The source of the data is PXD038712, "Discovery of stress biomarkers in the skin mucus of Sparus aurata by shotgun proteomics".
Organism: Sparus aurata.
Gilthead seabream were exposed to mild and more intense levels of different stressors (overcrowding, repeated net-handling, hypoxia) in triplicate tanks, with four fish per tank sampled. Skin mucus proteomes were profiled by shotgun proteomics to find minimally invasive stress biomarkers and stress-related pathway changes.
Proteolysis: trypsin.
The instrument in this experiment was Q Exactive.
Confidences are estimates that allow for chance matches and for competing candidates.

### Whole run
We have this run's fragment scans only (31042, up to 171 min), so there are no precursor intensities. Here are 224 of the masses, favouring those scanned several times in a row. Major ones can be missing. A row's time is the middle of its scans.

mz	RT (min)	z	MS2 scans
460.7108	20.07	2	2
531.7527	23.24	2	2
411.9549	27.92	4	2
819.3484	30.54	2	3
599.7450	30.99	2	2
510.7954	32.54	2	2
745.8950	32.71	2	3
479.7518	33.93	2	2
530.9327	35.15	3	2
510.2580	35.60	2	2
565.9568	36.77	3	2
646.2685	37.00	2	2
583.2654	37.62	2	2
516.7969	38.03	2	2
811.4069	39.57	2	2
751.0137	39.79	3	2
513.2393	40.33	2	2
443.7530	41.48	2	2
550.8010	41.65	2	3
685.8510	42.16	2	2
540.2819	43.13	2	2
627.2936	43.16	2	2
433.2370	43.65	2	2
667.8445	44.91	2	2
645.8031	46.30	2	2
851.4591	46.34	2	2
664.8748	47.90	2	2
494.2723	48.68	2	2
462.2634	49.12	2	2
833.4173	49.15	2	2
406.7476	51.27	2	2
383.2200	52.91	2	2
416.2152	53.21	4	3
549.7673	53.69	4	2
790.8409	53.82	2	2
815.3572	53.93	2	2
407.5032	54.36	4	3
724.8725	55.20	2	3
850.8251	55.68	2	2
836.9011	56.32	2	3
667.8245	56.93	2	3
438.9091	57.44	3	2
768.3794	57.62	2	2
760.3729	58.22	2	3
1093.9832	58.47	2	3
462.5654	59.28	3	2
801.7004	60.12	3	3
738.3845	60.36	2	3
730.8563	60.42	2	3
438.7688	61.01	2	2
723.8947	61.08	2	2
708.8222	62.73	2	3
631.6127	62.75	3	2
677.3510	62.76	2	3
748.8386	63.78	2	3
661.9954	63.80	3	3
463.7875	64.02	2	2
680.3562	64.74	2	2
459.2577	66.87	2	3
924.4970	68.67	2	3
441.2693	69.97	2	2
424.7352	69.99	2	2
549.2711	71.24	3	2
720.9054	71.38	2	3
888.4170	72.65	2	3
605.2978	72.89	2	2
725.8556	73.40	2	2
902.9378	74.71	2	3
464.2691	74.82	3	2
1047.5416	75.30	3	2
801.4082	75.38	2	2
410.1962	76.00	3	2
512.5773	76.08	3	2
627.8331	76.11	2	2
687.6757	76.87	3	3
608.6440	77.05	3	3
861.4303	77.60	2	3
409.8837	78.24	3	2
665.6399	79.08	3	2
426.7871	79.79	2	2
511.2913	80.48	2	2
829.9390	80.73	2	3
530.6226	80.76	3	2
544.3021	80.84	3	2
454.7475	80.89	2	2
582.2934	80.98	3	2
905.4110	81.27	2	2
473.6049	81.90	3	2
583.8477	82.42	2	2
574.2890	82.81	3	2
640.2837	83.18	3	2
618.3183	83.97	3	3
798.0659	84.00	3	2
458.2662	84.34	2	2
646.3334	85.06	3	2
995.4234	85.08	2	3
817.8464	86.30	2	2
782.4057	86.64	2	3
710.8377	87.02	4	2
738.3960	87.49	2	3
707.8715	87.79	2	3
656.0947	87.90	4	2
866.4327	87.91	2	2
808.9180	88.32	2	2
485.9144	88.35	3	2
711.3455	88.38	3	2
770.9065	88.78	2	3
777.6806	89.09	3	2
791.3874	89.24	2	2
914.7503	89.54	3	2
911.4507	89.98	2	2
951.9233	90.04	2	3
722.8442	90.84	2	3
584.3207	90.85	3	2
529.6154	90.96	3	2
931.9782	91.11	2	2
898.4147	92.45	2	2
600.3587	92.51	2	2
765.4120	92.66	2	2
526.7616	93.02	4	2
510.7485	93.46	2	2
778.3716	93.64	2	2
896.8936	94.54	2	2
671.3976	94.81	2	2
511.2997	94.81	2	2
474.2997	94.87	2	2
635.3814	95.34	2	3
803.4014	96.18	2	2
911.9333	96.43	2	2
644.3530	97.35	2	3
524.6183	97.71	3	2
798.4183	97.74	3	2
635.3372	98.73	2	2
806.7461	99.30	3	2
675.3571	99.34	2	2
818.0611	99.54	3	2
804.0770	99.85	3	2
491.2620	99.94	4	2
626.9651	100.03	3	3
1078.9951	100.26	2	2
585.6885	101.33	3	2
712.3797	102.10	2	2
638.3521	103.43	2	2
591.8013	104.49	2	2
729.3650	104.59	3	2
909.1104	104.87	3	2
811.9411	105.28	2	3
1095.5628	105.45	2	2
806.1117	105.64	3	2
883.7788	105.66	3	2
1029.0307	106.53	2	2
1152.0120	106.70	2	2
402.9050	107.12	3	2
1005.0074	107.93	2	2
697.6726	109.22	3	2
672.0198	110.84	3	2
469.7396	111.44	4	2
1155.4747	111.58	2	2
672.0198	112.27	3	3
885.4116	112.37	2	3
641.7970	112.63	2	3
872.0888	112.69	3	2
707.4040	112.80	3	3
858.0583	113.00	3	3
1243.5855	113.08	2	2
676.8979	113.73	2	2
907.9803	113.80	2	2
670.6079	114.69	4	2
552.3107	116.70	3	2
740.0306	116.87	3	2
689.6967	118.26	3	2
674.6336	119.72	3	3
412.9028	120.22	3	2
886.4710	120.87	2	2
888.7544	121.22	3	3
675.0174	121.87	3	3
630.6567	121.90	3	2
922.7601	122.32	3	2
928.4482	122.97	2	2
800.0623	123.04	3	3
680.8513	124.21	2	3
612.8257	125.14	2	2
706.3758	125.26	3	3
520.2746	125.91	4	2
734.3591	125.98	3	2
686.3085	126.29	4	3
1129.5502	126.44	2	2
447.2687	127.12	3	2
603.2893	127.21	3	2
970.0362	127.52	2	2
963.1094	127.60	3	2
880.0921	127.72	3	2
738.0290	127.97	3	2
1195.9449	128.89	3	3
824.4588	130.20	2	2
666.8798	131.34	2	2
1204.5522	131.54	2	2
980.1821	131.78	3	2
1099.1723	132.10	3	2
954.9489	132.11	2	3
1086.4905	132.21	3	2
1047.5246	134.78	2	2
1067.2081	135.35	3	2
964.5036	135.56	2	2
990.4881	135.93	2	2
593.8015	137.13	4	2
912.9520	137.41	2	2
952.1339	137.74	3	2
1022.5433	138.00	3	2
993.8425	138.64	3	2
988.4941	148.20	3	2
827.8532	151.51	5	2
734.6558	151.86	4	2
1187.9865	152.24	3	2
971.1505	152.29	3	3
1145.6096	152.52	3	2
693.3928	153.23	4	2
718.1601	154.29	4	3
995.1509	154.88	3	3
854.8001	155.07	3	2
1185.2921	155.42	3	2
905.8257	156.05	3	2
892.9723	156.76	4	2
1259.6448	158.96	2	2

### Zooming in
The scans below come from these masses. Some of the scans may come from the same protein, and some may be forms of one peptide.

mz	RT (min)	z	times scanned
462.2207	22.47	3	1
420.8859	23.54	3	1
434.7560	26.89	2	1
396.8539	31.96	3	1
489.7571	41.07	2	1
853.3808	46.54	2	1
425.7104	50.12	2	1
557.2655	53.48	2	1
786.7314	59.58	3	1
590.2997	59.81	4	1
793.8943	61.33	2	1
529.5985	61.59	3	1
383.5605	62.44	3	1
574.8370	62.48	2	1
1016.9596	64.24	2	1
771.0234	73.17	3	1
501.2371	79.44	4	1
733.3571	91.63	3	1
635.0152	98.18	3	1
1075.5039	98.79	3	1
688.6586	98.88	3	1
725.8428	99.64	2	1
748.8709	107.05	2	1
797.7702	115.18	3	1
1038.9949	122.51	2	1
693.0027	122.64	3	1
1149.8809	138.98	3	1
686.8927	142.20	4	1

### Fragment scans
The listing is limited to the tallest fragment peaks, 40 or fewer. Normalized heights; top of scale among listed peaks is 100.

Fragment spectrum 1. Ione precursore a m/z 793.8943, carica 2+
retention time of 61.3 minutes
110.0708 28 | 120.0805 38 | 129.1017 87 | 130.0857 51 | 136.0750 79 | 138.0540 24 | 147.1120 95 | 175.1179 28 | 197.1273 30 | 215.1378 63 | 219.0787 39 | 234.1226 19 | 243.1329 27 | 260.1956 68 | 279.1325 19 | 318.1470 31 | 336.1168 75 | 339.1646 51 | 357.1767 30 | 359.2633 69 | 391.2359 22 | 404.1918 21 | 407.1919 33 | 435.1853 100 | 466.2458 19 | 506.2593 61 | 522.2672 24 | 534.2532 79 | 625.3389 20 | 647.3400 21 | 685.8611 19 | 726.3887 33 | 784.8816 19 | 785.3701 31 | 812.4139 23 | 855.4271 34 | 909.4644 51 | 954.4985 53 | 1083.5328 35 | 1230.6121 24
Fragment assignments: {"147.11": "y(1)", "260.20": "y(2)", "625.34": "y(5)", "726.39": "y(6)", "855.43": "y(7)", "954.50": "y(8)", "1083.53": "y(9)", "1230.61": "y(10)", "243.13": "b(2)", "357.18": "b(3)", "129.10": "y(1)-H2O", "130.09": "y(1)-NH3", "339.16": "b(3)-H2O", "215.14": "a(2)", "784.88": "precursor-H2O 2+", "785.37": "precursor-NH3 2+", "110.07": "immonium H", "120.08": "immonium F"}
Top hit: ELNFEVETHNNLK
Reliability: 99%
Protein: Caspase-6 (CASP6, A0A671WS44)

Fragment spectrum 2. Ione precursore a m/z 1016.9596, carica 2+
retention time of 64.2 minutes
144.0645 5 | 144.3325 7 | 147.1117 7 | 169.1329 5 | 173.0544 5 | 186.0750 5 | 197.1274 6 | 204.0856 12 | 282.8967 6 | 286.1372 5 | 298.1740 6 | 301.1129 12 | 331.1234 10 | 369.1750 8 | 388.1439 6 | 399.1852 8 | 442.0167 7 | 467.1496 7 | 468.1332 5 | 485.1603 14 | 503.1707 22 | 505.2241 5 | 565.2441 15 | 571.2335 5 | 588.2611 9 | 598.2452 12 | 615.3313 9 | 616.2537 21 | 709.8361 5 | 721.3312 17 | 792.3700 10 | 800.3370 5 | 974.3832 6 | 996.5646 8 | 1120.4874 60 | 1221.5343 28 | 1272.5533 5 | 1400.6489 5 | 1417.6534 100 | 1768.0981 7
Fragment assignments: {"147.11": "y(1)", "565.24": "y(5)", "721.33": "y(7)", "792.37": "y(8)", "1120.49": "y(11)", "1221.53": "y(12)", "1417.65": "y(14)", "173.05": "b(2)", "301.11": "b(3)", "388.14": "b(4)", "503.17": "b(5)", "616.25": "b(6)", "485.16": "b(5)-H2O", "598.25": "b(6)-H2O", "588.26": "a(6)", "169.13": "int PV-CO", "197.13": "int PV", "298.17": "int PVT", "331.12": "int DQS"}
Top hit: GDQSDIPVTPC[+57.0215]AAGVSESDK
Reliability: 99%
Protein: Caspase-6 (CASP6, A0A671WS44)

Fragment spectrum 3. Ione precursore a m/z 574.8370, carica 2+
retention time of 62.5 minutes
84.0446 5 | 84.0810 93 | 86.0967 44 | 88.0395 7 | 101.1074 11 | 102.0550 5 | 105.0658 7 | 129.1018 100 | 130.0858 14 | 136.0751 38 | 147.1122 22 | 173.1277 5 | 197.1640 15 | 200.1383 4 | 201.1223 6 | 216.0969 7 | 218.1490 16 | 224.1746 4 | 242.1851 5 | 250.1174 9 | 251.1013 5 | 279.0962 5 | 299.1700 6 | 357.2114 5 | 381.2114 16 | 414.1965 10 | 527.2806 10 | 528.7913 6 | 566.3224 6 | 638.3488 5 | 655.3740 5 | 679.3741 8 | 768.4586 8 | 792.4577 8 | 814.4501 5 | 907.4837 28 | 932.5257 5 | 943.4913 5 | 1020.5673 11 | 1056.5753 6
Fragment assignments: {"147.11": "y(1)", "218.15": "y(2)", "381.21": "y(3)", "679.37": "y(6)", "792.46": "y(7)", "907.48": "y(8)", "1020.57": "y(9)", "242.19": "b(2)", "357.21": "b(3)", "655.37": "b(6)", "768.46": "b(7)", "129.10": "y(1)-H2O", "130.09": "y(1)-NH3", "200.14": "y(2)-H2O", "201.12": "y(2)-NH3", "224.17": "b(2)-H2O", "638.35": "b(6)-NH3", "101.11": "a(1)", "566.32": "precursor-NH3 2+", "299.17": "int LAN", "414.20": "int DLAN", "84.08": "immonium K-NH3", "86.10": "immonium L/I", "88.04": "immonium D", "136.08": "immonium Y"}
Top hit: KIDLANIYAK
Reliability: 65%
Alternatives: KIDLANLYAK - 30%
Leucine and isoleucine cannot be told apart here.
Protein: Interferon-induced protein with tetratricopeptide repeats 1-like (LOC115590993, A0A671URK2)

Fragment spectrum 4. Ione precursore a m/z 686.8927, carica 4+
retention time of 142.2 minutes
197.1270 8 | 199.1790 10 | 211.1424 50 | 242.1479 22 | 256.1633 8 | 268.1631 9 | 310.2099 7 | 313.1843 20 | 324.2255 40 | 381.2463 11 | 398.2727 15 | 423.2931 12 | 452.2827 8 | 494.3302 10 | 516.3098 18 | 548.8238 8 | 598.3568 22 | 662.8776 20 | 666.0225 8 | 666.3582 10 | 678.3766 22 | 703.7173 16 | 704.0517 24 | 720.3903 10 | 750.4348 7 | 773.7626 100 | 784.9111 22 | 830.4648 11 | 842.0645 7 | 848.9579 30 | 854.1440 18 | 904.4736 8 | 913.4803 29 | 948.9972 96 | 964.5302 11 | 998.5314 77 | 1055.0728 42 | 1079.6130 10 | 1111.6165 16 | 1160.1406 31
Fragment assignments: {"516.31": "y(4)", "548.82": "y(9) 2+", "598.36": "y(10) 2+", "662.88": "y(11) 2+", "720.39": "y(12) 2+", "784.91": "y(13) 2+", "848.96": "y(14) 2+", "913.48": "y(15) 2+", "949.00": "y(16) 2+", "998.53": "y(17) 2+", "666.02": "y(17) 3+", "1055.07": "y(18) 2+", "703.72": "y(18) 3+", "1111.62": "y(19) 2+", "1160.14": "y(20) 2+", "773.76": "y(20) 3+", "830.46": "y(22) 3+", "854.14": "y(23) 3+", "256.16": "b(3)", "313.18": "b(4)", "1079.61": "y(9)-NH3", "904.47": "y(15)-H2O 2+", "197.13": "int VP", "211.14": "int LP", "242.15": "int LAG", "268.16": "int GLP", "310.21": "int PVL", "324.23": "int LPL", "381.25": "int GLPL", "423.29": "int PLLV", "494.33": "int PLLVA", "666.36": "y(17) 3+ M+1", "704.05": "y(18) 3+ M+1"}
Top hit: ALAGLPLLVAEKEDEVPVLRDELVR
Reliability: 99%
Protein: Eukaryotic translation initiation factor 5B (eif5b, A0A671UB71)

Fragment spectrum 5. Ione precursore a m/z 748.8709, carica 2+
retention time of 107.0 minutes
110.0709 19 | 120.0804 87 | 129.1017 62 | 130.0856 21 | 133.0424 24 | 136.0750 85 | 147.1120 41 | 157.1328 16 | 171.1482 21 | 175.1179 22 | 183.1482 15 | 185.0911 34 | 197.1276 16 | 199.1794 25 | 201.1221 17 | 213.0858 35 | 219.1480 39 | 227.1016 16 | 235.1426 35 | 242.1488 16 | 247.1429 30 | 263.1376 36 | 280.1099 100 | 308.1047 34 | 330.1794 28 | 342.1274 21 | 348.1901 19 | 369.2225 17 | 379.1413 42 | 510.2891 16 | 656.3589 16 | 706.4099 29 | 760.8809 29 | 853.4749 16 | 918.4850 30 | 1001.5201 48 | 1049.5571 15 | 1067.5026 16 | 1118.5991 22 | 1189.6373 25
Fragment assignments: {"147.11": "y(1)", "918.49": "y(8)", "1118.60": "y(10)", "1189.64": "y(11)", "308.10": "b(2)", "379.14": "b(3)", "129.10": "y(1)-H2O", "130.09": "y(1)-NH3", "133.04": "a(1)", "280.11": "a(2)", "120.08": "immonium F"}
Top hit: C[+57.0215]FASLSDLSQLQK
Reliability: 90%
Protein: Caspase-8-like (LOC115573378, A0A671WWF6)

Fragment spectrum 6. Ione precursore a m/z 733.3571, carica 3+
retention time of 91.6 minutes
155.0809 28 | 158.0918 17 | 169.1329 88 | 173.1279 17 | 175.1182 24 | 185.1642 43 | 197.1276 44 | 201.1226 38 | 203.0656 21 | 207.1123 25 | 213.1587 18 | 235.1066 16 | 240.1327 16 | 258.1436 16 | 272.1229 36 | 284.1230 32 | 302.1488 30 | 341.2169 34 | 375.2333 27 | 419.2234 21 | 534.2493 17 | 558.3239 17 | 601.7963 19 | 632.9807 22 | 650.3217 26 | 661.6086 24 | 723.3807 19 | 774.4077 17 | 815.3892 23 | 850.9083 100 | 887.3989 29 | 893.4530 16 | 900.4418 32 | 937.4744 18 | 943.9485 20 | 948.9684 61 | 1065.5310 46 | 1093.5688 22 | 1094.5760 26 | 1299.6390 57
Fragment assignments: {"175.12": "y(1)", "375.23": "y(3)", "774.41": "y(7)", "937.47": "y(8)", "1065.53": "y(10)", "601.80": "y(11) 2+", "1299.64": "y(12)", "650.32": "y(12) 2+", "815.39": "y(15) 2+", "850.91": "y(16) 2+", "900.44": "y(17) 2+", "948.97": "y(18) 2+", "632.98": "y(18) 3+", "203.07": "b(2)", "158.09": "y(1)-NH3", "284.12": "b(3)-H2O", "169.13": "int VP-CO", "173.13": "int SL-CO", "197.13": "int VP", "201.12": "int SL", "207.11": "int AY-CO", "235.11": "int AY", "341.22": "int VAGL"}
Top hit: DSVPVAGLC[+57.0215]PHGAYGVQDSLR
Reliability: 99%
Protein: Proteasome maturation protein (POMP, A0A671UVY6)

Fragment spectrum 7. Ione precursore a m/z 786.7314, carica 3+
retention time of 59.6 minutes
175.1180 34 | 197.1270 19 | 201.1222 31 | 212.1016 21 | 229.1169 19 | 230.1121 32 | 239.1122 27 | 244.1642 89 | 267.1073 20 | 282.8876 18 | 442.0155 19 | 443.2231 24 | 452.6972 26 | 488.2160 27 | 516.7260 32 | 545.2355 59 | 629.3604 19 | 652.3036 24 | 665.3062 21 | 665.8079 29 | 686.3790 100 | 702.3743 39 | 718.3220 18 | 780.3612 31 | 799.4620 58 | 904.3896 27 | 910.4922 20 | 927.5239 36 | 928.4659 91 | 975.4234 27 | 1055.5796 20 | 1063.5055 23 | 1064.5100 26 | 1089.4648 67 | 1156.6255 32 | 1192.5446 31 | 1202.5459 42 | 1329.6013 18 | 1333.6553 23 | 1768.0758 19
Fragment assignments: {"244.16": "y(2)", "629.36": "y(6)", "686.38": "y(7)", "799.46": "y(8)", "927.52": "y(9)", "1055.58": "y(10)", "1156.63": "y(11)", "239.11": "b(2)", "718.32": "b(6)", "904.39": "b(8)", "452.70": "b(8) 2+", "975.42": "b(9)", "488.22": "b(9) 2+", "516.73": "b(10) 2+", "1089.46": "b(11)", "545.24": "b(11) 2+", "1202.55": "b(12)", "652.30": "b(13) 2+", "780.36": "b(15) 2+", "910.49": "y(9)-NH3", "229.12": "b(4)-H2O 2+", "197.13": "int VP", "212.10": "int TQ-H2O", "230.11": "int TQ"}
Top hit: HTHVQDGEAGGITQQIGATNVPK
Reliability: 99%
Protein: Eukaryotic translation initiation factor 5B (eif5b, A0A671UB71)

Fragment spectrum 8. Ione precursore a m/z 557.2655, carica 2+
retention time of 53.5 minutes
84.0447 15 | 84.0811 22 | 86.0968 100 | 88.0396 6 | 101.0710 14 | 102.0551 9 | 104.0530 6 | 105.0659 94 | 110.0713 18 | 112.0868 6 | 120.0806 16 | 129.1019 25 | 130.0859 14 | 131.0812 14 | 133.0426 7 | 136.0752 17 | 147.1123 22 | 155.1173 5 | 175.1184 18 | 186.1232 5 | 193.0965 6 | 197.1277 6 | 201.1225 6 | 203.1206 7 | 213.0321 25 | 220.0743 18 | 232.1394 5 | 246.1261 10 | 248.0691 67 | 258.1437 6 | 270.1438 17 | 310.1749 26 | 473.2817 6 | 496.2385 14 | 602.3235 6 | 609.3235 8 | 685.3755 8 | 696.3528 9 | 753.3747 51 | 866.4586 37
Fragment assignments: {"147.11": "y(1)", "310.17": "y(2)", "496.24": "y(4)", "609.32": "y(5)", "696.35": "y(6)", "753.37": "y(7)", "866.46": "y(8)", "248.07": "b(2)", "129.10": "y(1)-H2O", "130.09": "y(1)-NH3", "220.07": "a(2)", "201.12": "int SL", "258.14": "int LGS", "84.04": "immonium E-H2O", "84.08": "immonium K-NH3", "86.10": "immonium L/I", "102.06": "immonium E", "133.04": "immonium C(cam)", "136.08": "immonium Y"}
Top hit: SC[+57.0215]LGSLGEYK
Reliability: 99%
Protein: Caspase-6 (CASP6, A0A671WS44)

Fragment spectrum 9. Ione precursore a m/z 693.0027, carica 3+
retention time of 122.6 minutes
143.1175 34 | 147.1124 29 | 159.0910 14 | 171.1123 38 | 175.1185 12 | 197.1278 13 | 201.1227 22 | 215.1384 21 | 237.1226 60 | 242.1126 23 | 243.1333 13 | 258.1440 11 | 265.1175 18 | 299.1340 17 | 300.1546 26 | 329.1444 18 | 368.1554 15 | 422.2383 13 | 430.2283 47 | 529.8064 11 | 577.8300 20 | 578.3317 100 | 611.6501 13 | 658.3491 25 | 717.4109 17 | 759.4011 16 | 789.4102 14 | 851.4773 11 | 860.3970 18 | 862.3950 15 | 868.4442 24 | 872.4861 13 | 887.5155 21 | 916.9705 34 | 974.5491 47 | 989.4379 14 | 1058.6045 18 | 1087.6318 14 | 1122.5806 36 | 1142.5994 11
Fragment assignments: {"147.11": "y(1)", "430.23": "y(4)", "860.40": "y(8)", "989.44": "y(9)", "329.14": "b(3)", "862.40": "b(7)"}
Top hit: AEQIYQELLESDLDPADK
Reliability: 90%
Protein: a variant or close relative of Interferon-induced protein with tetratricopeptide repeats 1-like (LOC115590993, A0A671URK2)
Probably co-isolated: GIEISGLTLNLEK/2 at m/z 693.89, with b(2) 171.11, b(3) 300.15, y(6) 717.41, y(8) 887.52, y(9) 974.55, y(10) 1087.63

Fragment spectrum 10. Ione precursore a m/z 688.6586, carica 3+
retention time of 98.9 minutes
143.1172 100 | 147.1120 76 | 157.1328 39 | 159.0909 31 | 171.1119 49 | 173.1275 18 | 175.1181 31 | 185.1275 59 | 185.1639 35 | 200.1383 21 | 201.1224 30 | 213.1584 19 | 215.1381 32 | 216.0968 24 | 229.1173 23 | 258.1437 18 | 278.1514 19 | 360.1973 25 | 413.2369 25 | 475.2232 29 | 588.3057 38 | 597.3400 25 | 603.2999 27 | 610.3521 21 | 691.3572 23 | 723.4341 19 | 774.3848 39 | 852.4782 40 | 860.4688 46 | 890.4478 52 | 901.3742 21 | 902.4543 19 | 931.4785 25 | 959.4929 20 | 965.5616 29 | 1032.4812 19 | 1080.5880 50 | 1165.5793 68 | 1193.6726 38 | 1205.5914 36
Fragment assignments: {"175.12": "y(1)", "360.20": "y(3)", "475.22": "y(4)", "588.31": "y(5)", "774.38": "y(6)", "901.37": "b(8)-H2O", "159.09": "immonium W"}
Top hit: HYQQSSTSLEQWIDNAR at M+1
Reliability: 90%
Probably co-isolated: LALDIEIATYKK/2 at m/z 689.40, with y(1) 147.11, b(2) 185.13, b(4) 413.24, y(5) 610.35, y(6) 723.43, y(7) 852.48, y(8) 965.56, y(9) 1080.59, y(10) 1193.67

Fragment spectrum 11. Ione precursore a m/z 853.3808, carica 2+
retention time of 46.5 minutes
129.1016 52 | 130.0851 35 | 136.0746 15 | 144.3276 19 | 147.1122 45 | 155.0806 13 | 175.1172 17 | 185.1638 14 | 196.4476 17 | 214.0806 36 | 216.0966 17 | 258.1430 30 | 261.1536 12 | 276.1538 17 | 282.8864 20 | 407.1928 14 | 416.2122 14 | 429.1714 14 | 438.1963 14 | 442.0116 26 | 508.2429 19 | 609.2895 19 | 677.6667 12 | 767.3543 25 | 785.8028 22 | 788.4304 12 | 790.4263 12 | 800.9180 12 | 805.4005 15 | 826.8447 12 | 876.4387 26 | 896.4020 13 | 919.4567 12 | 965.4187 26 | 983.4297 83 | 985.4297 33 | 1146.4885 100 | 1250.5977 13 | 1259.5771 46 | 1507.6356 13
Fragment assignments: {"147.11": "y(1)", "276.15": "y(2)", "407.19": "y(3)", "508.24": "y(4)", "609.29": "y(5)", "767.35": "y(7)", "896.40": "y(8)", "983.43": "y(9)", "1146.49": "y(10)", "1259.58": "y(11)", "129.10": "y(1)-H2O", "130.09": "y(1)-NH3", "258.14": "y(2)-H2O", "965.42": "y(9)-H2O", "214.08": "b(3)-H2O", "429.17": "b(5)-H2O", "216.10": "int SQ", "416.21": "int SSQL", "136.07": "immonium Y"}
Top hit: GSSSQLYSESATTMEK
Reliability: 99%
Protein: HEAT repeat-containing protein 5B (HEATR5B, A0A671VDE9)

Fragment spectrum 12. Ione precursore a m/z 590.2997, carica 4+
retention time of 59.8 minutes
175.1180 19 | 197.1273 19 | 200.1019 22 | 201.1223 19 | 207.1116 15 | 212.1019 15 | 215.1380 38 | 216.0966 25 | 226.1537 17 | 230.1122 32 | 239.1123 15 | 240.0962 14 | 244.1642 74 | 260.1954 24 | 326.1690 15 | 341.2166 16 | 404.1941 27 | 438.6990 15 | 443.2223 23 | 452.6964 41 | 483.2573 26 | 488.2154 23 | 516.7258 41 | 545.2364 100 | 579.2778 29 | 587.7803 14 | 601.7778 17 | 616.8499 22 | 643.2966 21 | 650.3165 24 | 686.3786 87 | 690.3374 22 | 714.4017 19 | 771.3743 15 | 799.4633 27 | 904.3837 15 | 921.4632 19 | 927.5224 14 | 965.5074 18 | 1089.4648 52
The same neutral mass as scan 7, in a different charge state and at about the same time. Shared peaks include that scan's b(9) 2+, b(10) 2+, b(11), b(11) 2+, y(2), y(7), y(8) and y(9).
Fragment assignments: {"244.16": "y(2)", "686.38": "y(7)", "799.46": "y(8)", "927.52": "y(9)", "239.11": "b(2)", "904.38": "b(8)", "452.70": "b(8) 2+", "488.22": "b(9) 2+", "516.73": "b(10) 2+", "1089.46": "b(11)", "545.24": "b(11) 2+", "601.78": "b(12) 2+", "226.15": "y(2)-H2O", "643.30": "b(13)-H2O 2+", "197.13": "int VP", "212.10": "int TQ-H2O", "215.14": "int IT", "216.10": "int TN", "230.11": "int TQ"}
Top hit: HTHVQDGEAGGITQQIGATNVPK
Reliability: 90%
Protein: Eukaryotic translation initiation factor 5B (eif5b, A0A671UB71)

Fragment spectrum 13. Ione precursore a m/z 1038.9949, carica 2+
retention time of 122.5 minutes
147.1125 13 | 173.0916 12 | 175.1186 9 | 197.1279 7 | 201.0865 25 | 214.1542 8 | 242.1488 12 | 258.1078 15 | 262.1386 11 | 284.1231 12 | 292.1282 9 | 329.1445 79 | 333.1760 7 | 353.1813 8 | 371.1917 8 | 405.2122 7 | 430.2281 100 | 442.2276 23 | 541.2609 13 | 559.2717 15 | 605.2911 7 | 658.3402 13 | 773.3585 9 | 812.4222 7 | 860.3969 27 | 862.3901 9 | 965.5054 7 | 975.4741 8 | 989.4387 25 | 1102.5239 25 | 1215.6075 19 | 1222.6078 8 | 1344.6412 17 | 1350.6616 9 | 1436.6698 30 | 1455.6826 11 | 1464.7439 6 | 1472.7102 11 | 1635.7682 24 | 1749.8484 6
Same neutral mass as scan 9, at another charge and at about the same time. Recurring here: scan 9's b(3), b(7), y(1), y(4), y(8) and y(9).
Fragment assignments: {"147.11": "y(1)", "262.14": "y(2)", "333.18": "y(3)", "430.23": "y(4)", "658.34": "y(6)", "773.36": "y(7)", "860.40": "y(8)", "989.44": "y(9)", "1102.52": "y(10)", "1215.61": "y(11)", "1344.64": "y(12)", "1472.71": "y(13)", "1635.77": "y(14)", "201.09": "b(2)", "329.14": "b(3)", "442.23": "b(4)", "605.29": "b(5)", "862.39": "b(7)", "975.47": "b(8)", "1455.68": "y(13)-NH3", "173.09": "a(2)", "214.15": "int QI-CO", "242.15": "int QI", "258.11": "int EQ", "284.12": "int DPA", "292.13": "int YQ", "353.18": "int EQI-H2O", "371.19": "int EQI", "405.21": "int QIY"}
Top hit: AEQIYQELLESDLDPADK
Reliability: 90%
Protein: a variant or close relative of Interferon-induced protein with tetratricopeptide repeats 1-like (LOC115590993, A0A671URK2)

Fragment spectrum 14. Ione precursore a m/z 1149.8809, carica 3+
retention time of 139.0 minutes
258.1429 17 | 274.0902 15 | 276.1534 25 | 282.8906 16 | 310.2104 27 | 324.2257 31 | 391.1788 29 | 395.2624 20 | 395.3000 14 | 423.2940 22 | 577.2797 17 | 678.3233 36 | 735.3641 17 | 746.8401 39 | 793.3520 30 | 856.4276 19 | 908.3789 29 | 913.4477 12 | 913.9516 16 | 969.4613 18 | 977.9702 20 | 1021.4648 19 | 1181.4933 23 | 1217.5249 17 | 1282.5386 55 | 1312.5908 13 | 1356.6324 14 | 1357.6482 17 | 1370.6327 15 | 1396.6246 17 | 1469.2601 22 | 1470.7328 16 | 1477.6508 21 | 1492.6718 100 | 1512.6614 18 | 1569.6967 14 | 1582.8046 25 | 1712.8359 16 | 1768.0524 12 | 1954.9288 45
Fragment assignments: -
Top hit: no reliable match

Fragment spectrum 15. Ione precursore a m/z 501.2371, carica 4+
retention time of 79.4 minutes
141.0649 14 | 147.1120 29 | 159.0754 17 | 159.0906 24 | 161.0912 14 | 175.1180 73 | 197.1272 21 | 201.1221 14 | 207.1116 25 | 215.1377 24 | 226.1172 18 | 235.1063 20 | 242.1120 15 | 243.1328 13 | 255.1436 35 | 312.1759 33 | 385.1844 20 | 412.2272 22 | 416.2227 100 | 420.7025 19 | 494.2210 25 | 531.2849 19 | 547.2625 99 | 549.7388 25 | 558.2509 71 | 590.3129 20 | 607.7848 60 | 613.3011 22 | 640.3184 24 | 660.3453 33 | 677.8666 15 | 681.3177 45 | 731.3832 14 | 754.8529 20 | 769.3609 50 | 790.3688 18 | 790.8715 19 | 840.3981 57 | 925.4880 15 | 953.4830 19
Fragment assignments: {"175.12": "y(1)", "312.18": "y(2)", "558.25": "y(8) 2+", "607.78": "y(9) 2+", "681.32": "y(10) 2+", "754.85": "y(11) 2+", "790.37": "y(12) 2+", "494.22": "b(5)", "549.74": "y(8)-NH3 2+", "242.11": "b(3)-H2O", "161.09": "a(2)", "790.87": "y(12) 2+ M+1"}
Top hit: TSAYAFFVQTC[+57.0215]REEHR
Reliability: 90%
Protein: High mobility group protein B2 (hmgb2b, A0A671UKL0)

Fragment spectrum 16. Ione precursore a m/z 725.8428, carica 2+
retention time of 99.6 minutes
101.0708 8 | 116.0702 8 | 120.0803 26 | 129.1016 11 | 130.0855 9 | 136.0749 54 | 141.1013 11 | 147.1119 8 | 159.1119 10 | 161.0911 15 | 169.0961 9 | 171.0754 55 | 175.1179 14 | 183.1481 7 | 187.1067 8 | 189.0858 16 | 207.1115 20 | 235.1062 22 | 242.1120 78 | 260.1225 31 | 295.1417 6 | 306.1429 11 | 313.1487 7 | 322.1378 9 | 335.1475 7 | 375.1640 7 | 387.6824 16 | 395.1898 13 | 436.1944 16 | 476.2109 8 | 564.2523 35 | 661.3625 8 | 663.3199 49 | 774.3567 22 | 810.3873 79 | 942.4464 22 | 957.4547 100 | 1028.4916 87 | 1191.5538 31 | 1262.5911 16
Fragment assignments: {"175.12": "y(1)", "335.15": "y(2)", "436.19": "y(3)", "564.25": "y(4)", "663.32": "y(5)", "810.39": "y(6)", "957.45": "y(7)", "1028.49": "y(8)", "1191.55": "y(9)", "1262.59": "y(10)", "189.09": "b(2)", "260.12": "b(3)", "171.08": "b(2)-H2O", "242.11": "b(3)-H2O", "476.21": "b(5)-H2O", "161.09": "a(2)", "207.11": "int AY-CO", "235.11": "int AY", "295.14": "int FF", "306.14": "int AYA", "322.14": "int SAY", "101.07": "immonium Q", "120.08": "immonium F", "136.07": "immonium Y"}
Top hit: TSAYAFFVQTC[+57.0215]R
Reliability: 99%
Protein: High mobility group protein B2 (hmgb2b, A0A671UKL0)

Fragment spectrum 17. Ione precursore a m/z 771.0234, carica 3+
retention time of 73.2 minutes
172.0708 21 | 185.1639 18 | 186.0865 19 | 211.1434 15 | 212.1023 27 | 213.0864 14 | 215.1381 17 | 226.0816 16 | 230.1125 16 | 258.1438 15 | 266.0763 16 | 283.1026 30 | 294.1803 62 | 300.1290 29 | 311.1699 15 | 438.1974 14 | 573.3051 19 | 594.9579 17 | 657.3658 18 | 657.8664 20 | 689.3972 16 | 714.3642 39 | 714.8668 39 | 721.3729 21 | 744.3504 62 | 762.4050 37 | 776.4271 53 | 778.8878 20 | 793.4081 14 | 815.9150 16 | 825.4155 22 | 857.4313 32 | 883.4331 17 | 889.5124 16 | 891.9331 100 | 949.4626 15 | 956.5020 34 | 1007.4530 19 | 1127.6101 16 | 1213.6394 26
Fragment assignments: {"294.18": "y(2)", "689.40": "y(6)", "776.43": "y(7)", "889.51": "y(8)", "1127.61": "y(10)", "721.37": "y(13) 2+", "778.89": "y(14) 2+", "891.93": "y(16) 2+", "172.07": "b(2)", "300.13": "b(3)", "283.10": "b(3)-NH3", "186.09": "int GQ", "212.10": "int PN", "213.09": "int DP", "230.11": "int QT"}
Top hit: NGQNDPEDGEQTHISPNAIFK
Reliability: 99%
Protein: SRY-box containing protein 9b (sox9b, R4IPZ8)

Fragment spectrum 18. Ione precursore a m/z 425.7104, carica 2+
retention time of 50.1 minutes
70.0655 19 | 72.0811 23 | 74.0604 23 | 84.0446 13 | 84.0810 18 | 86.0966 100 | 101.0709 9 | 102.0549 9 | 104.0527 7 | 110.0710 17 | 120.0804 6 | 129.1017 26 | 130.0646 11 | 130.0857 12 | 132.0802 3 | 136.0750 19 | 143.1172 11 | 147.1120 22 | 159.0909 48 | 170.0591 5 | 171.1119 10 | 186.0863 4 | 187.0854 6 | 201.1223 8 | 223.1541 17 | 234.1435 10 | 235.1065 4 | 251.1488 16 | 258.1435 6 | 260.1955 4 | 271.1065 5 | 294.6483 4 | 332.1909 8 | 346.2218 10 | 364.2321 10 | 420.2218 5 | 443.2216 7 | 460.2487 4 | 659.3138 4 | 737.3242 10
Fragment assignments: {"147.11": "y(1)", "234.14": "y(2)", "420.22": "y(3)", "737.32": "y(6)", "171.11": "b(2)", "129.10": "y(1)-H2O", "130.09": "y(1)-NH3", "143.12": "a(2)", "84.04": "immonium E-H2O", "84.08": "immonium K-NH3", "86.10": "immonium L/I", "102.05": "immonium E", "104.05": "immonium M", "159.09": "immonium W"}
Top hit: LGEMWSK
Reliability: 99%
Protein: High mobility group protein B2 (hmgb2b, A0A671UKL0)

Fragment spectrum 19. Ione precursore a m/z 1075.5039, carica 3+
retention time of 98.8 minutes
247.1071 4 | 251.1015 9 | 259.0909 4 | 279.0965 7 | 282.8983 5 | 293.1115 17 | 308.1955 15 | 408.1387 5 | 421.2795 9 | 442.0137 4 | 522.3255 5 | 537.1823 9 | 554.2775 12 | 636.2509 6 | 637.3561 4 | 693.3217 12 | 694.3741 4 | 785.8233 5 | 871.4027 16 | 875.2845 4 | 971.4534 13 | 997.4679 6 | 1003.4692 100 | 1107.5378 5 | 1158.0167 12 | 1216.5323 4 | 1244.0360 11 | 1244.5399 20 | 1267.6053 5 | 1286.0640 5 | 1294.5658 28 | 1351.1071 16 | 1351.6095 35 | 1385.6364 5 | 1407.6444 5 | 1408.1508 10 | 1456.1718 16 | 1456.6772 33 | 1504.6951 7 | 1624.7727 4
Fragment assignments: {"1107.54": "y(11)", "554.28": "y(11) 2+", "1385.64": "y(13)", "693.32": "y(13) 2+", "871.40": "y(16) 2+", "1158.02": "y(21) 2+", "1244.04": "y(23) 2+", "1294.57": "y(24) 2+", "1351.11": "y(25) 2+", "1407.64": "y(26) 2+", "1456.17": "y(27) 2+", "1504.70": "y(28) 2+", "1003.47": "y(28) 3+", "637.36": "b(6)", "1286.06": "y(24)-NH3 2+", "308.20": "int PPI", "421.28": "int PPII", "522.33": "int PPIIT", "1244.54": "y(23) 2+ M+1", "1351.61": "y(25) 2+ M+1", "1408.15": "y(26) 2+ M+1", "1456.68": "y(27) 2+ M+1"}
Top hit: SEPPIITGDTEEVDLQDYDVSQSSSSGGRR
Reliability: 90%
Protein: DnaJ homolog subfamily A member 2 (DNAJA2, A0A671TQJ4)

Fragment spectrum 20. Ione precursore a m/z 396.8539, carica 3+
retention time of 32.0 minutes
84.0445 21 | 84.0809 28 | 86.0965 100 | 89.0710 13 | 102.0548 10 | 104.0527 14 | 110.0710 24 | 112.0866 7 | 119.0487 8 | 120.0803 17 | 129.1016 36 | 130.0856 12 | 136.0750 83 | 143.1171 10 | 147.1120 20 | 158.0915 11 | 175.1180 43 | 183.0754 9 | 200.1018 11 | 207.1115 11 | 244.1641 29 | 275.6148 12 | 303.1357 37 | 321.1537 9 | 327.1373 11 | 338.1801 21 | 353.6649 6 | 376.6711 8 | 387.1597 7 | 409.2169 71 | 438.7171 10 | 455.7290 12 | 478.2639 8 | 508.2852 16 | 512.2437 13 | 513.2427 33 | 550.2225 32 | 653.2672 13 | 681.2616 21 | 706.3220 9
Fragment assignments: {"175.12": "y(1)", "338.18": "y(2)", "409.22": "y(3)", "508.29": "y(4)", "455.73": "y(7) 2+", "513.24": "y(8) 2+", "550.22": "b(4)", "275.61": "b(4) 2+", "681.26": "b(5)", "158.09": "y(1)-NH3", "321.15": "y(2)-NH3", "653.27": "a(5)", "387.16": "int DRD", "104.05": "immonium M", "112.09": "immonium R-NH3", "136.08": "immonium Y"}
Top hit: YDRDMVAYR
Reliability: 99%
Protein: High mobility group protein B2 (hmgb2b, A0A671UKL0)

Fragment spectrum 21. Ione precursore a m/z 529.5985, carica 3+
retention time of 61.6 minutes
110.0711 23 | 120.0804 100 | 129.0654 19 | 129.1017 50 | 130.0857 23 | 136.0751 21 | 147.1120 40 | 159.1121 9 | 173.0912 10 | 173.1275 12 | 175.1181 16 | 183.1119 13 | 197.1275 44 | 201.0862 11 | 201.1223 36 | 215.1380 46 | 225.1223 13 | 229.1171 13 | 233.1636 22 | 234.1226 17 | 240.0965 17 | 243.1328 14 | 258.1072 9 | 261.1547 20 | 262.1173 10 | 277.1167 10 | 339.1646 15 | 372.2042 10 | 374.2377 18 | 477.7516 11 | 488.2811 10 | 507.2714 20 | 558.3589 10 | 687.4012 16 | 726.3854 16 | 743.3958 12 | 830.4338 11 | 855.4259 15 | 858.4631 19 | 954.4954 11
The same neutral mass as scan 1, at another charge and at about the same time. Shared peaks include scan 1's b(2), y(1), y(6), y(7) and y(8).
Fragment assignments: {"147.11": "y(1)", "374.24": "y(3)", "488.28": "y(4)", "726.39": "y(6)", "855.43": "y(7)", "954.50": "y(8)", "477.75": "y(8) 2+", "243.13": "b(2)", "129.10": "y(1)-H2O", "130.09": "y(1)-NH3", "225.12": "b(2)-H2O", "339.16": "b(3)-H2O", "215.14": "a(2)", "201.12": "int EV-CO", "229.12": "int EV", "234.12": "int NF-CO", "262.12": "int NF", "277.12": "int FE", "110.07": "immonium H", "120.08": "immonium F"}
Top hit: ELNFEVETHNNLK
Reliability: 99%
Protein: Caspase-6 (CASP6, A0A671WS44)

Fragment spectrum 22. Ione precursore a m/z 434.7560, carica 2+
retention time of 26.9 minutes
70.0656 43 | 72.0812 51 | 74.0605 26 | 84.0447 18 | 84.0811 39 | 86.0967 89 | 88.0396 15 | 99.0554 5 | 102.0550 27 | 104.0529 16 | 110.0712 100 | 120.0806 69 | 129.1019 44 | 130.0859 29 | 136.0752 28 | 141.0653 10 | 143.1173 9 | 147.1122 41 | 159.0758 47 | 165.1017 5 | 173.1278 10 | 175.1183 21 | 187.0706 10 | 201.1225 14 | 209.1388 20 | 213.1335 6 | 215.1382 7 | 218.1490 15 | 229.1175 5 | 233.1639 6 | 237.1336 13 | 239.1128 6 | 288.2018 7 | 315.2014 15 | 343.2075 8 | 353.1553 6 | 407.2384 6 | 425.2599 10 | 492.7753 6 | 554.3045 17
Fragment assignments: {"147.11": "y(1)", "218.15": "y(2)", "315.20": "y(3)", "237.13": "b(2)", "407.24": "b(4)", "554.30": "b(5)", "129.10": "y(1)-H2O", "130.09": "y(1)-NH3", "201.12": "y(2)-NH3", "209.14": "a(2)", "70.07": "immonium P", "72.08": "immonium V", "84.08": "immonium K-NH3", "110.07": "immonium H", "120.08": "immonium F"}
Top hit: HVAVFPAK
Reliability: 99%
Protein: Eukaryotic translation initiation factor 5B (eif5b, A0A671UB71)

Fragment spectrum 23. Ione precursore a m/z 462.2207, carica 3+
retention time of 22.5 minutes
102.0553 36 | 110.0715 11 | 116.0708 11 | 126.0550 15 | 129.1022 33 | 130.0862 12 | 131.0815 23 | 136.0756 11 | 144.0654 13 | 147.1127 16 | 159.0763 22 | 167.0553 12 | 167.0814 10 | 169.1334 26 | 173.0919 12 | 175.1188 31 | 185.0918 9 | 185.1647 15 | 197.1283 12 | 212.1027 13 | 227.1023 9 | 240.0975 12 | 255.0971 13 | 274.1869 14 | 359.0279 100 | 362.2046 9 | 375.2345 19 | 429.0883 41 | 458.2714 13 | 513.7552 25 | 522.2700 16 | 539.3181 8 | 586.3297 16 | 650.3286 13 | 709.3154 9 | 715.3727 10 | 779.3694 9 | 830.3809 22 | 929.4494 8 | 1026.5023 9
Fragment assignments: {"147.11": "y(1)", "830.38": "y(7)", "929.45": "y(8)", "1026.50": "y(9)", "513.76": "y(9) 2+", "159.08": "b(2)", "129.10": "y(1)-H2O", "130.09": "y(1)-NH3", "212.10": "b(3)-H2O", "131.08": "a(2)", "102.06": "immonium E", "110.07": "immonium H"}
Top hit: ASAEPVC[+57.0215]SLHGEK
Reliability: 90%
Protein: Tripartite motif containing 35-13 (A0A671XWG1)

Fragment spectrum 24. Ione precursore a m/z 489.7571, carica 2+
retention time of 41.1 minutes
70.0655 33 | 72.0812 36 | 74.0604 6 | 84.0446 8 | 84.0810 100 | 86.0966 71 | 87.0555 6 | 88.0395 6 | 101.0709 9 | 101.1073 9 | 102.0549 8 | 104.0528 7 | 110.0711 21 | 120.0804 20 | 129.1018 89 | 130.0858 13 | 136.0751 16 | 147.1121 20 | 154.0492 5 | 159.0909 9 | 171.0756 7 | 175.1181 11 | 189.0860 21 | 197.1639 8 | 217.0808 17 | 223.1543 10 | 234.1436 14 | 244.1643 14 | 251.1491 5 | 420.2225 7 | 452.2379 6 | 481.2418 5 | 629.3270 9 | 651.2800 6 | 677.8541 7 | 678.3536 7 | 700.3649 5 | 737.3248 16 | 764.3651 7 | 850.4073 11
Relative to scan 18, this peptide measures about 128.09 Da heavier. Recurring here: that scan's y(1), y(2), y(3) and y(6).
Fragment assignments: {"147.11": "y(1)", "234.14": "y(2)", "420.22": "y(3)", "737.32": "y(6)", "850.41": "y(7)", "129.10": "y(1)-H2O", "130.09": "y(1)-NH3", "101.11": "a(1)", "481.24": "precursor-NH3 2+", "84.04": "immonium E-H2O", "84.08": "immonium K-NH3", "86.10": "immonium L/I", "102.05": "immonium E", "104.05": "immonium M", "159.09": "immonium W"}
Top hit: KLGEMWSK
Reliability: 99%
Protein: High mobility group protein B2 (hmgb2b, A0A671UKL0)

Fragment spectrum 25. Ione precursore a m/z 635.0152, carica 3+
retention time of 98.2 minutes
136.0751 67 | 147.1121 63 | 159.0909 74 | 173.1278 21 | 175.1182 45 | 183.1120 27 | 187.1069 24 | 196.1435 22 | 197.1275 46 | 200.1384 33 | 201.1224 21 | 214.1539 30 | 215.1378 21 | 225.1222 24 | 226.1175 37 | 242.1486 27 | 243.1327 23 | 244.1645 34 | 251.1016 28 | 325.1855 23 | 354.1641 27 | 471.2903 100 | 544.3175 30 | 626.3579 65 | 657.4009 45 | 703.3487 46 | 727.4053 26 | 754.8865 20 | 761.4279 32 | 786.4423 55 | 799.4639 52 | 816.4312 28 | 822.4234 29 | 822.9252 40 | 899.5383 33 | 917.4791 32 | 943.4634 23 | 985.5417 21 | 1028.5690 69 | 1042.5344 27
Fragment assignments: {"147.11": "y(1)", "471.29": "y(4)", "799.46": "y(7)", "985.54": "y(8)", "251.10": "b(2)", "703.35": "b(6)", "816.43": "b(7)", "917.48": "b(8)", "325.19": "int PQV", "136.08": "immonium Y", "159.09": "immonium W"}
Top hit: SYRPAQLTWSQLPQVK at M+1
Reliability: 90%
Probably co-isolated: QLELELQQLR/2 at m/z 635.36, with y(1) 175.12, b(2) 242.15, y(4) 544.32, y(5) 657.40, y(6) 786.44, y(8) 1028.57

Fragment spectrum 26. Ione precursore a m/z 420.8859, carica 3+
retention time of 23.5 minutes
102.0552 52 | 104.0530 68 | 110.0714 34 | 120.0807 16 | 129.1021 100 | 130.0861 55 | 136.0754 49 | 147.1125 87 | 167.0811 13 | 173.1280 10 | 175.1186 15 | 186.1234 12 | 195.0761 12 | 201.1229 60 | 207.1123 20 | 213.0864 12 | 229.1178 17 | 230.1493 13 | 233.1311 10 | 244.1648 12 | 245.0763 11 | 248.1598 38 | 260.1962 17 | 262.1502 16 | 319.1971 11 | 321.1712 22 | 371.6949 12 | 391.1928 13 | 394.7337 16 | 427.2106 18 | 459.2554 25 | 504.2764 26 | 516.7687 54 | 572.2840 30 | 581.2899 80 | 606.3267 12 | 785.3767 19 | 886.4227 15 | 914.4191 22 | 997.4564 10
Fragment assignments: {"147.11": "y(1)", "248.16": "y(2)", "319.20": "y(3)", "394.73": "y(7) 2+", "459.26": "y(8) 2+", "516.77": "y(9) 2+", "581.29": "y(10) 2+", "229.12": "b(2)", "129.10": "y(1)-H2O", "130.09": "y(1)-NH3", "230.15": "y(2)-H2O", "572.28": "y(10)-H2O 2+", "201.12": "a(2)", "245.08": "int ED", "102.06": "immonium E"}
Top hit: VEDEARELATK
Reliability: 99%
Protein: Interferon-induced protein with tetratricopeptide repeats 1-like (LOC115590993, A0A671URK2)

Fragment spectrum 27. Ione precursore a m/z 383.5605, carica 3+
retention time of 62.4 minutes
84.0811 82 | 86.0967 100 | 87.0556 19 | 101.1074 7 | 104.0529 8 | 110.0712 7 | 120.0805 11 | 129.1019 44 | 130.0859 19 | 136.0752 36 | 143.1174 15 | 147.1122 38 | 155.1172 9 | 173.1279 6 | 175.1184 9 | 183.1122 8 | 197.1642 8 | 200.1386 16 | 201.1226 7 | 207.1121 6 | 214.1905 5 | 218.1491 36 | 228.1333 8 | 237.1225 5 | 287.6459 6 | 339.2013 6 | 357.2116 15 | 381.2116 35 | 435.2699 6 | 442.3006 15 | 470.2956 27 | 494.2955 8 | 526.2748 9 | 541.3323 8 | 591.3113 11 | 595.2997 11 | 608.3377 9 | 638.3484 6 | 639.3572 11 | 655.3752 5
Fragment assignments: {"147.11": "y(1)", "218.15": "y(2)", "381.21": "y(3)", "494.30": "y(4)", "608.34": "y(5)", "357.21": "b(3)", "470.30": "b(4)", "541.33": "b(5)", "655.38": "b(6)", "129.10": "y(1)-H2O", "130.09": "y(1)-NH3", "200.14": "y(2)-H2O", "201.12": "y(2)-NH3", "591.31": "y(5)-NH3", "339.20": "b(3)-H2O", "638.35": "b(6)-NH3", "101.11": "a(1)", "214.19": "a(2)", "442.30": "a(4)", "228.13": "int NI", "84.08": "immonium K-NH3", "86.10": "immonium L/I", "87.06": "immonium N", "136.08": "immonium Y"}
Top hit: KIDLANIYAK
Reliability: 65%
Alternatives: KIDLANLYAK - 30%
Leucine and isoleucine cannot be told apart here.
Protein: Interferon-induced protein with tetratricopeptide repeats 1-like (LOC115590993, A0A671URK2)

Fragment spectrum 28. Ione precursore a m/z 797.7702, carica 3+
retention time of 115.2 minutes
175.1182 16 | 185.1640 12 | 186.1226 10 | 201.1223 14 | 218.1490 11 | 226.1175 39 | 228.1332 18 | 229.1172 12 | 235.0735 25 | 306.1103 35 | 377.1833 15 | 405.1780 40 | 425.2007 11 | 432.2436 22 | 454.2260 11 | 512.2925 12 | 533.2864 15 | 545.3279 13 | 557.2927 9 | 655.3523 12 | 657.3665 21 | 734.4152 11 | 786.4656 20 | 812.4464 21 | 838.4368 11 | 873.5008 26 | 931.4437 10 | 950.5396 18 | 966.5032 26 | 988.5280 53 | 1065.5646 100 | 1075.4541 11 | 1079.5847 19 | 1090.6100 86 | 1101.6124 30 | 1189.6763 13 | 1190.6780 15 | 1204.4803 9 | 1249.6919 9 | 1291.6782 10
Fragment assignments: {"218.15": "y(2)", "432.24": "y(4)", "545.33": "y(5)", "786.47": "y(8)", "873.50": "y(9)", "988.53": "y(10)", "1101.61": "y(11)", "228.13": "b(2)", "512.29": "b(4)", "950.54": "b(8)", "1065.56": "b(9)", "533.29": "b(9) 2+", "201.12": "y(2)-NH3", "655.35": "y(13)-NH3 2+", "226.12": "int PQ", "229.12": "int LD", "454.23": "int DPQL"}
Top hit: VQQRPLLDDPQLDSGALIDVAK
Reliability: 99%
Protein: Tripartite motif containing 35-13 (A0A671XWG1)

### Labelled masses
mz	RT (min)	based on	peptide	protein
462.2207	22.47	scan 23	ASAEPVC[+57.0215]SLHGEK	Tripartite motif containing 35-13 (A0A671XWG1)
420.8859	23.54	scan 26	VEDEARELATK	Interferon-induced protein with tetratricopeptide repeats 1-like (A0A671URK2)
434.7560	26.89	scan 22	HVAVFPAK	eif5b
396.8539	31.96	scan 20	YDRDMVAYR	hmgb2b
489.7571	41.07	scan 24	KLGEMWSK	hmgb2b
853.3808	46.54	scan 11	GSSSQLYSESATTMEK	HEATR5B
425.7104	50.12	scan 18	LGEMWSK	hmgb2b
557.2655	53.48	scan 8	SC[+57.0215]LGSLGEYK	CASP6
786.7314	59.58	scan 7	HTHVQDGEAGGITQQIGATNVPK	eif5b
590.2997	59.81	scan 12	HTHVQDGEAGGITQQIGATNVPK	eif5b
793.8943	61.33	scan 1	ELNFEVETHNNLK	CASP6
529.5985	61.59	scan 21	ELNFEVETHNNLK	CASP6
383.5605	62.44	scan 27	KIDLANIYAK (I or L uncertain)	Interferon-induced protein with tetratricopeptide repeats 1-like (A0A671URK2)
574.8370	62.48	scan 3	KIDLANIYAK (I or L uncertain)	Interferon-induced protein with tetratricopeptide repeats 1-like (A0A671URK2)
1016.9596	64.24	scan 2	GDQSDIPVTPC[+57.0215]AAGVSESDK	CASP6
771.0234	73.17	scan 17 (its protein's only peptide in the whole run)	NGQNDPEDGEQTHISPNAIFK	sox9b (rests on one peptide)
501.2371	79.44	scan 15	TSAYAFFVQTC[+57.0215]REEHR	hmgb2b
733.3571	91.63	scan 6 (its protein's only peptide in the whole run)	DSVPVAGLC[+57.0215]PHGAYGVQDSLR	POMP (rests on one peptide)
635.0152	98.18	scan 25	SYRPAQLTWSQLPQVK at M+1	-
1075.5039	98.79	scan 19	SEPPIITGDTEEVDLQDYDVSQSSSSGGRR	DNAJA2
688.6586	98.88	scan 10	HYQQSSTSLEQWIDNAR at M+1	-
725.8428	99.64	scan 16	TSAYAFFVQTC[+57.0215]R	hmgb2b
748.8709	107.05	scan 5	C[+57.0215]FASLSDLSQLQK	Caspase-8-like (A0A671WWF6)
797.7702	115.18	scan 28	VQQRPLLDDPQLDSGALIDVAK	Tripartite motif containing 35-13 (A0A671XWG1)
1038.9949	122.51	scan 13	AEQIYQELLESDLDPADK	a variant or close relative of Interferon-induced protein with tetratricopeptide repeats 1-like (A0A671URK2)
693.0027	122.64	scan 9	AEQIYQELLESDLDPADK	a variant or close relative of Interferon-induced protein with tetratricopeptide repeats 1-like (A0A671URK2)
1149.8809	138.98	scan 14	unknown	-
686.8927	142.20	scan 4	ALAGLPLLVAEKEDEVPVLRDELVR	eif5b

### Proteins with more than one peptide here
- Scans 1, 2, 8 and 21: 3 peptides of Caspase-6 (CASP6, A0A671WS44). These scans cover residues 35-44, 86-98 and 171-190 of its 295 residues.
- Scans 3, 9, 13, 26 and 27: 3 peptides of Interferon-induced protein with tetratricopeptide repeats 1-like (LOC115590993, A0A671URK2) or of its close relatives.
- Scans 4, 7, 12 and 22: 3 peptides of Eukaryotic translation initiation factor 5B (eif5b, A0A671UB71). These scans cover residues 465-487, 753-777 and 898-905 of its 1032 residues.
- Scans 15, 16, 18, 20 and 24: 5 peptides of High mobility group protein B2 (hmgb2b, A0A671UKL0). These scans cover residues 13-28, 130-137 and 157-165 of its 201 residues.
- Scans 23 and 28: 2 peptides of Tripartite motif containing 35-13 (A0A671XWG1). These scans cover residues 80-92 and 248-269 of its 473 residues.